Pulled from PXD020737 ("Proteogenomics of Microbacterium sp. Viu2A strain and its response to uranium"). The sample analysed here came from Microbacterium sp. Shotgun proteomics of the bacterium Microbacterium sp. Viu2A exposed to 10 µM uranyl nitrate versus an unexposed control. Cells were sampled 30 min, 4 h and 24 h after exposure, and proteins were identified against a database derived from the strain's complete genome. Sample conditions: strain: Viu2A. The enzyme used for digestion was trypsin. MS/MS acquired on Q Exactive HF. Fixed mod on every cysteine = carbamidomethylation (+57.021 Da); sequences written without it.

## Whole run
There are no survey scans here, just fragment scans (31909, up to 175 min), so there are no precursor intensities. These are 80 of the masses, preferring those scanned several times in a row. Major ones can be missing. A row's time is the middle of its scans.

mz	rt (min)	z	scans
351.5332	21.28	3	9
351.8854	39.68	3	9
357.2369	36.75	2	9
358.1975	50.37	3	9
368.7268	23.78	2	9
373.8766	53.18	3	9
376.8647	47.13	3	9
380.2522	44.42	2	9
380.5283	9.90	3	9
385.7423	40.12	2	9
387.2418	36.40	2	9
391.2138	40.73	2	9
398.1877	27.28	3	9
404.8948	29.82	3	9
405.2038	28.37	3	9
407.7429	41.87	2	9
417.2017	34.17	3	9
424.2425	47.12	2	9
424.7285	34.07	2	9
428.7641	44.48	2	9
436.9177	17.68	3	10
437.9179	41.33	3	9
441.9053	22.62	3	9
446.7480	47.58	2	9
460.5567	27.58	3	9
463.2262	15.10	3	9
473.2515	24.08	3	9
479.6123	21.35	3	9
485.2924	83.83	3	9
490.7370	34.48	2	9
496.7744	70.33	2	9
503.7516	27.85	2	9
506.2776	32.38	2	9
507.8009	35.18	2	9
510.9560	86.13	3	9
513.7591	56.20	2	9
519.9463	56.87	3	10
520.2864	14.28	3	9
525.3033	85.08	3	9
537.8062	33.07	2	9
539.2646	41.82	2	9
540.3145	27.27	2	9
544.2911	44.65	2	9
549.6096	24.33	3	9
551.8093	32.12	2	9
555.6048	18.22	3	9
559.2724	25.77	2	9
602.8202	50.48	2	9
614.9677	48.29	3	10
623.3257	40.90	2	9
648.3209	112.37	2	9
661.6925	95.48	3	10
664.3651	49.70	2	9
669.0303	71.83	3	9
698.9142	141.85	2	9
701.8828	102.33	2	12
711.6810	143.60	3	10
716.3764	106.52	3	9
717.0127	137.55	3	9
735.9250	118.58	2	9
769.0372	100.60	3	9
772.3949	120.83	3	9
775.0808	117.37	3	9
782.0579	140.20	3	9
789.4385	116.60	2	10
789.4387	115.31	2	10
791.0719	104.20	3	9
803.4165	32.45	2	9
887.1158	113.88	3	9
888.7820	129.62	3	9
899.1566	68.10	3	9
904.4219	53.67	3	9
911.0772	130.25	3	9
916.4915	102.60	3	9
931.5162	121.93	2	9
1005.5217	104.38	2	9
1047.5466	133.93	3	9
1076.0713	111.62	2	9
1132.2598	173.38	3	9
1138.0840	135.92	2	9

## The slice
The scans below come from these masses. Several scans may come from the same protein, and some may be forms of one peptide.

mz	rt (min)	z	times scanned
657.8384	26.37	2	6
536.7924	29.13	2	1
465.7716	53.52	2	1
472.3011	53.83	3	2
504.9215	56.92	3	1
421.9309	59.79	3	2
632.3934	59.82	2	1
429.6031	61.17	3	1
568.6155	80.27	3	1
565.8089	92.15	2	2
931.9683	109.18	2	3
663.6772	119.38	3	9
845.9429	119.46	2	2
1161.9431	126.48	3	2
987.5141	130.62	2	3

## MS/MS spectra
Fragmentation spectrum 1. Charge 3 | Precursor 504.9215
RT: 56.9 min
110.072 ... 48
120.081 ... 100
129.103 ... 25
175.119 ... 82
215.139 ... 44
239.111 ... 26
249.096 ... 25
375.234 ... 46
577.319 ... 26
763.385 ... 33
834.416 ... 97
Interpretation: ELAVEHADAAMLSR
Conf.: 90%
Competing matches: none found
Source protein: Adenylosuccinate lyase (purB, A0ACD4BAY7, Microbacterium maritypicum)
Identified fragments:
* 110.072 = immonium H
* 175.119 = y1
* 215.139 = a2
* 375.234 = y3
* 577.319 = y5
* 763.385 = y7
* 834.416 = y8

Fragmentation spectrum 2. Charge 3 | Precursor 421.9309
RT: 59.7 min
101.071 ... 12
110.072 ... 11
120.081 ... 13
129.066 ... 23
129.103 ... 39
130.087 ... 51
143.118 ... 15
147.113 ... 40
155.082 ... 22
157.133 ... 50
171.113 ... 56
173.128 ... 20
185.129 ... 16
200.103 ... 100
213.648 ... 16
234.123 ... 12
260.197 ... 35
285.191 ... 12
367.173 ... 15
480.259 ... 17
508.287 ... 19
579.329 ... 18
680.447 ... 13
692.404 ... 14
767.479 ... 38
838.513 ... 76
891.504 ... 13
Interpretation: IGAAIASHALVLK
Conf.: 99%
Competing matches: none found
Source protein: Threonine--tRNA ligase (thrS, A0AAD3X8C7, Microbacterium maritypicum)
Identified fragments:
* 101.071 = internal-GA-28
* 110.072 = immonium H
* 129.066 = internal-GA
* 129.103 = y1-18
* 130.087 = y1-17
* 143.118 = a2
* 147.113 = y1
* 157.133 = internal-AI-28
* 171.113 = b2
* 185.129 = internal-AI
* 200.103 = internal-GAA
* 260.197 = y2
* 367.173 = internal-ASHA
* 680.447 = y6
* 767.479 = y7
* 838.513 = y8

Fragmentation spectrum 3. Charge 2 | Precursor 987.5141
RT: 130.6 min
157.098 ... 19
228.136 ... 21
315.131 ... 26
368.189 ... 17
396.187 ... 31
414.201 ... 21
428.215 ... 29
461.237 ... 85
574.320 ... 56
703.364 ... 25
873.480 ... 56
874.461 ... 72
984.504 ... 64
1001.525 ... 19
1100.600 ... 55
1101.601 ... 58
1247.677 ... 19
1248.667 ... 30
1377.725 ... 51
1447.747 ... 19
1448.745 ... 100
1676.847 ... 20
Interpretation: VGAADLAEFVQGLEIGDAAK
Conf.: 99%
Competing matches: none found
Source protein: Adenylosuccinate lyase (purB, A0ACD4BAY7, Microbacterium maritypicum)
Identified fragments:
* 157.098 = b2
* 228.136 = b3
* 315.131 = internal-GAAD
* 396.187 = b5-18
* 414.201 = b5
* 428.215 = internal-QGLE
* 461.237 = y5
* 574.320 = y6
* 703.364 = y7
* 873.480 = y9
* 984.504 = y10-17
* 1001.525 = y10
* 1100.600 = y11
* 1101.601 = y11 isotope
* 1247.677 = y12
* 1447.747 = y14

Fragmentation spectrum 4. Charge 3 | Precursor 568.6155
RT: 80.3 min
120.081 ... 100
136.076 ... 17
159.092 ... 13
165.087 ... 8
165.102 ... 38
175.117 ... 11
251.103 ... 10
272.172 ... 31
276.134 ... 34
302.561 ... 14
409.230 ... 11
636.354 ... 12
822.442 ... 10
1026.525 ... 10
Interpretation: FQVDSTGFWQVHPR
Conf.: 99%
Competing matches: none found
Source protein: a variant or close relative of Class I SAM-dependent RNA methyltransferase (F6W70_15270, A0AAD3X3B6, Microbacterium maritypicum)
Identified fragments:
* 120.081 = immonium F
* 159.092 = immonium W
* 175.117 = y1
* 272.172 = y2
* 276.134 = b2
* 409.230 = y3
* 636.354 = y5
* 822.442 = y6
* 1026.525 = y8

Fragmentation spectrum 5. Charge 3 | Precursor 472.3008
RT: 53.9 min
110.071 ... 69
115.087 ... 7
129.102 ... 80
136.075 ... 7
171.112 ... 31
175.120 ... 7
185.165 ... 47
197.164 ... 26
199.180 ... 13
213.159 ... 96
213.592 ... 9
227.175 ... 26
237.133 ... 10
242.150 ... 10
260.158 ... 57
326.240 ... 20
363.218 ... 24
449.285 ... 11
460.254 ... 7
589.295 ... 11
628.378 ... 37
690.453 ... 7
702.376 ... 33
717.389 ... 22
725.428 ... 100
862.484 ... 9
Interpretation: KILVVHPPTLAAR
Conf.: 90%
Competing matches: none found
Source protein: 3-dehydroquinate synthase (aroB, A0AAD3ZZV6, Microbacterium maritypicum)
Identified fragments:
* 110.071 = immonium H
* 175.120 = y1
* 363.218 = y7^2
* 449.285 = internal-LVVH
* 628.378 = y6
* 690.453 = b6
* 725.428 = y7
* 862.484 = y8

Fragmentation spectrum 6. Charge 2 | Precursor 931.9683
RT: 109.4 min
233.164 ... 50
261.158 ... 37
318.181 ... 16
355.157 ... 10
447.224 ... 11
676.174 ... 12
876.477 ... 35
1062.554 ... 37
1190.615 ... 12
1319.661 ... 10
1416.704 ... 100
Interpretation: FLGEPEQWSTAIDTLR
Conf.: 90%
Competing matches: none found
Source protein: Threonine--tRNA ligase (thrS, A0AAD3X8C7, Microbacterium maritypicum)
Identified fragments:
* 233.164 = a2
* 261.158 = b2
* 318.181 = b3
* 447.224 = b4
* 876.477 = y8
* 1062.554 = y9
* 1190.615 = y10
* 1319.661 = y11
* 1416.704 = y12

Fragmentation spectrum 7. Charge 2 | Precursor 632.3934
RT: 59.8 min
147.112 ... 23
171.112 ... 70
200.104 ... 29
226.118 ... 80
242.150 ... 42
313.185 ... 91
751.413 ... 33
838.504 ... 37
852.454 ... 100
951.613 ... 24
The same neutral mass as scan 2, in a different charge state and at about the same time. Shared peaks include scan 2's b2, y1 and y8.
Interpretation: IGAAIASHALVLK
Conf.: 90%
Competing matches: none found
Source protein: Threonine--tRNA ligase (thrS, A0AAD3X8C7, Microbacterium maritypicum)
Identified fragments:
* 147.112 = y1
* 171.112 = b2
* 200.104 = internal-GAA
* 242.150 = b3
* 313.185 = b4
* 838.504 = y8
* 951.613 = y9

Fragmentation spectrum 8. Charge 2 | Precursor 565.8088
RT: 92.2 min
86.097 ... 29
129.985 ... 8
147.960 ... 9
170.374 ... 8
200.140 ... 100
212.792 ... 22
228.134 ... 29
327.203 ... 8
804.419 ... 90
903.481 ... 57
Interpretation: NLVGAFWAPR
Conf.: 60%
Competing matches: none found
Source protein: 3-dehydroquinate synthase (aroB, A0AAD3ZZV6, Microbacterium maritypicum), if the peptide is right
Identified fragments:
* 86.097 = immonium L/I
* 200.140 = a2
* 228.134 = b2
* 327.203 = b3
* 804.419 = y7
* 903.481 = y8

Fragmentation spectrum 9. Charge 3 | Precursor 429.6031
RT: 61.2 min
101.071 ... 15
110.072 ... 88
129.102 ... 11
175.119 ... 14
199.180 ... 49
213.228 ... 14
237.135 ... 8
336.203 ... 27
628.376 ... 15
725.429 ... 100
Against scan 5, the neutral mass is about 128.09 Da lighter. The peaks in common include scan 5's y1, y6 and y7.
Interpretation: ILVVHPPTLAAR
Conf.: 90%
Competing matches: none found
Source protein: 3-dehydroquinate synthase (aroB, A0AAD3ZZV6, Microbacterium maritypicum)
Identified fragments:
* 110.072 = immonium H
* 175.119 = y1
* 199.180 = a2
* 237.135 = internal-VH
* 336.203 = internal-VVH
* 628.376 = y6
* 725.429 = y7

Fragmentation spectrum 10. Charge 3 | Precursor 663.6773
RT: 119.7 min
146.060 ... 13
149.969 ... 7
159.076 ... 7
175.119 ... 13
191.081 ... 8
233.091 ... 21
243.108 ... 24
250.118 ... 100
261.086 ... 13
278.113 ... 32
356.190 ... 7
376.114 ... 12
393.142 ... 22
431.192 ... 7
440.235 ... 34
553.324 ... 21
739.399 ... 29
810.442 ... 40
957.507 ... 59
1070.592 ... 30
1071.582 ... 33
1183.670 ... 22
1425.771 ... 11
Interpretation: unknown
A peptide near this m/z would explain some peaks: NYDAVGGQLLFAWLHQR, charge 3, m/z 663.34; its peaks: y1 175.119, b2 278.113, b3 393.142, y3 440.235, y4 553.324, y5 739.399, y6 810.442, y7 957.507, y8 1070.592, y9 1183.670, y12 1425.771

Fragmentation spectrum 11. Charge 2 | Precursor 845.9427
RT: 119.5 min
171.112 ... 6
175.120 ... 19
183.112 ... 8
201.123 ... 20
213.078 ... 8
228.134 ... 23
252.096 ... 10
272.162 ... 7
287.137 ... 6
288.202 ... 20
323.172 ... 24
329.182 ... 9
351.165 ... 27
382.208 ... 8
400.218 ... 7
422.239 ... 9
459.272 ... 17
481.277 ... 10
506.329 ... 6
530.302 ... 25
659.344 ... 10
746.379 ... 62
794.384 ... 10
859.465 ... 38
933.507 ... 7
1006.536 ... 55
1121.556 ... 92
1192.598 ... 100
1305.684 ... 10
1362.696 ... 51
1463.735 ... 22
Interpretation: GAVTGLADFLSEAGLNR
Conf.: 99%
Competing matches: none found
Source protein: Adenylosuccinate lyase (purB, A0ACD4BAY7, Microbacterium maritypicum)
Identified fragments:
* 171.112 = internal-AV
* 175.120 = y1
* 183.112 = internal-VT-18
* 201.123 = internal-VT
* 228.134 = b3
* 272.162 = internal-AVT
* 329.182 = b4
* 459.272 = y4
* 481.277 = b6-18
* 530.302 = y5
* 659.344 = y6
* 746.379 = y7
* 859.465 = y8
* 1006.536 = y9
* 1121.556 = y10
* 1192.598 = y11
* 1305.684 = y12
* 1362.696 = y13
* 1463.735 = y14

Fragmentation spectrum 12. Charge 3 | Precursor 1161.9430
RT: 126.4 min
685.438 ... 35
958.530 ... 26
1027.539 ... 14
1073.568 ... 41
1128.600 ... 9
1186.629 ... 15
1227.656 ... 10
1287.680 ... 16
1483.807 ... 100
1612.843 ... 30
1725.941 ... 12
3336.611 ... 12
Interpretation: VNGDLKDLATTVTDTDVIEPVTIDSADGLNILR
Conf.: 90%
Competing matches: none found
Source protein: Threonine--tRNA ligase (thrS, A0AAD3X8C7, Microbacterium maritypicum)
Identified fragments:
* 685.438 = y6
* 958.530 = y9
* 1027.539 = b10
* 1073.568 = y10
* 1128.600 = b11
* 1186.629 = y11
* 1227.656 = b12
* 1287.680 = y12
* 1483.807 = y14
* 1612.843 = y15
* 1725.941 = y16

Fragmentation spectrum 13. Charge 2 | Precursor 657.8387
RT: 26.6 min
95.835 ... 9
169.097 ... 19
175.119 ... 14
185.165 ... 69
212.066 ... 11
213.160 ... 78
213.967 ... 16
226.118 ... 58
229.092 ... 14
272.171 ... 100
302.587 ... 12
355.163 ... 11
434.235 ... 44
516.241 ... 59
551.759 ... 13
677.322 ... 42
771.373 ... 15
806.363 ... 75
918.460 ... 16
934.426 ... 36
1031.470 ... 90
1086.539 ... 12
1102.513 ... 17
Interpretation: VIAPQEGADASTR
Conf.: 99%
Competing matches: none found
Source protein: Class I SAM-dependent RNA methyltransferase (F6W70_15270, A0AAD3X3B6, Microbacterium maritypicum)
Identified fragments:
* 169.097 = internal-AP
* 175.119 = y1
* 185.165 = a2
* 213.160 = b2
* 226.118 = internal-PQ
* 355.163 = internal-PQE
* 434.235 = y4
* 516.241 = y10^2
* 551.759 = y11^2
* 677.322 = y7
* 806.363 = y8
* 934.426 = y9
* 1031.470 = y10
* 1102.513 = y11

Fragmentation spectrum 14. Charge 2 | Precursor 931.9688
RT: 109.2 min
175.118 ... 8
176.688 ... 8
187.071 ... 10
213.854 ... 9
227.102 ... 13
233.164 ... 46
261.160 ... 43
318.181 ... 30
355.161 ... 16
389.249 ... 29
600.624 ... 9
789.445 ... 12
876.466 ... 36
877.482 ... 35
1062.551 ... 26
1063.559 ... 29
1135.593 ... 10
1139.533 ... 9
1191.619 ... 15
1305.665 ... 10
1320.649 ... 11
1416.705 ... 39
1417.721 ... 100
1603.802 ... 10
Same precursor as scan 6 and at about the same time. The peaks in common include that scan's b2, b3, y8, y9 and y12.
Interpretation: FLGEPEQWSTAIDTLR
Conf.: 99%
Competing matches: none found
Source protein: Threonine--tRNA ligase (thrS, A0AAD3X8C7, Microbacterium maritypicum)
Identified fragments:
* 175.118 = y1
* 187.071 = internal-GE
* 227.102 = internal-EP
* 233.164 = a2
* 261.160 = b2
* 318.181 = b3
* 355.161 = internal-PEQ
* 389.249 = y3
* 789.445 = y7
* 876.466 = y8
* 1062.551 = y9
* 1063.559 = y9 isotope
* 1416.705 = y12

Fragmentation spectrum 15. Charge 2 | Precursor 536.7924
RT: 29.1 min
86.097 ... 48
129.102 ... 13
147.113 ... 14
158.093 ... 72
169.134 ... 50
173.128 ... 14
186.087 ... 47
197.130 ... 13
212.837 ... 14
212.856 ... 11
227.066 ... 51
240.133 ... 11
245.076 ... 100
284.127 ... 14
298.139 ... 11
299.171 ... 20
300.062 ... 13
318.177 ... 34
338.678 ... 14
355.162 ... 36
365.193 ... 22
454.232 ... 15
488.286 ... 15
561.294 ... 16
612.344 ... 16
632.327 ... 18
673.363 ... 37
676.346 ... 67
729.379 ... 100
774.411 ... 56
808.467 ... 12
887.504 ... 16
Interpretation: NALTGQGIGGGK
Conf.: 99%
Competing matches: none found
Source protein: NADP-specific glutamate dehydrogenase (gdhA, A0ACD4B3I3, Microbacterium maritypicum)
Identified fragments:
* 86.097 = immonium L/I
* 129.102 = y1-18
* 147.113 = y1
* 158.093 = a2
* 186.087 = b2
* 299.171 = b3
* 318.177 = y4
* 488.286 = y6
* 673.363 = y8
* 774.411 = y9

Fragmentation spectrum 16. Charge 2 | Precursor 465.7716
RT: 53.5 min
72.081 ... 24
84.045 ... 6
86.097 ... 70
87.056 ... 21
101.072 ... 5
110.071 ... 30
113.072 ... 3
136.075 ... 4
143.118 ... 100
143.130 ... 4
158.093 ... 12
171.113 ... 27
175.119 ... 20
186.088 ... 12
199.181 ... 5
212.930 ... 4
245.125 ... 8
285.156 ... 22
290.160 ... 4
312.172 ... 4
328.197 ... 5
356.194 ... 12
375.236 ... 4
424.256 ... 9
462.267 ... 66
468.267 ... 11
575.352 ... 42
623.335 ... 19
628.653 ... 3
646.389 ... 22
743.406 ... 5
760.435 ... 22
Interpretation: GLNAISLSR
Conf.: 99%
Competing matches: none found
Source protein: Adenylosuccinate lyase (purB, A0ACD4BAY7, Microbacterium maritypicum)
Identified fragments:
* 86.097 = immonium L/I
* 87.056 = immonium N
* 143.118 = a2
* 158.093 = y1-17
* 171.113 = b2
* 175.119 = y1
* 186.088 = internal-NA
* 245.125 = y2-17
* 285.156 = b3
* 328.197 = a4
* 356.194 = b4
* 375.236 = y3
* 462.267 = y4
* 575.352 = y5
* 646.389 = y6
* 743.406 = y7-17
* 760.435 = y7

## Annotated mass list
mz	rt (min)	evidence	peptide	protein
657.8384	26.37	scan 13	VIAPQEGADASTR	Class I SAM-dependent RNA methyltransferase (A0AAD3X3B6)
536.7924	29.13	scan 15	NALTGQGIGGGK	gdhA
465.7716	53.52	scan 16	GLNAISLSR	purB
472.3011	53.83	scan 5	KILVVHPPTLAAR	aroB
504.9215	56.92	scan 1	ELAVEHADAAMLSR	purB
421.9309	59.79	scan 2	IGAAIASHALVLK	thrS
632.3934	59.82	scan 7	IGAAIASHALVLK	thrS
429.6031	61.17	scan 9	ILVVHPPTLAAR	aroB
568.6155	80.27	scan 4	FQVDSTGFWQVHPR	a variant or close relative of Class I SAM-dependent RNA methyltransferase (A0AAD3X3B6)
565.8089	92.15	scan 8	NLVGAFWAPR (uncertain)	aroB, if the peptide is right
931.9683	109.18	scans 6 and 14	FLGEPEQWSTAIDTLR	thrS
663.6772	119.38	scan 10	not assigned	-
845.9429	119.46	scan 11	GAVTGLADFLSEAGLNR	purB
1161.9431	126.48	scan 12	VNGDLKDLATTVTDTDVIEPVTIDSADGLNILR	thrS
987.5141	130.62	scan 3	VGAADLAEFVQGLEIGDAAK	purB

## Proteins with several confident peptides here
- Scans 1, 3, 11 and 16: 4 peptides of Adenylosuccinate lyase (purB, A0ACD4BAY7, Microbacterium maritypicum). These scans cover residues 21-37, 157-170, 364-372 and 421-440 of its 460 residues.
- Scans 2, 6, 7, 12 and 14: 3 peptides of Threonine--tRNA ligase (thrS, A0AAD3X8C7, Microbacterium maritypicum). These scans cover residues 24-56, 444-459 and 645-657 of its 662 residues.
- Scans 4 and 13: 2 peptides of Class I SAM-dependent RNA methyltransferase (F6W70_15270, A0AAD3X3B6, Microbacterium maritypicum) or of its close relatives.
- Scans 5 and 9: 2 peptides of 3-dehydroquinate synthase (aroB, A0AAD3ZZV6, Microbacterium maritypicum). These scans cover residues 36-48 of its 362 residues. Scan 8 may belong here too.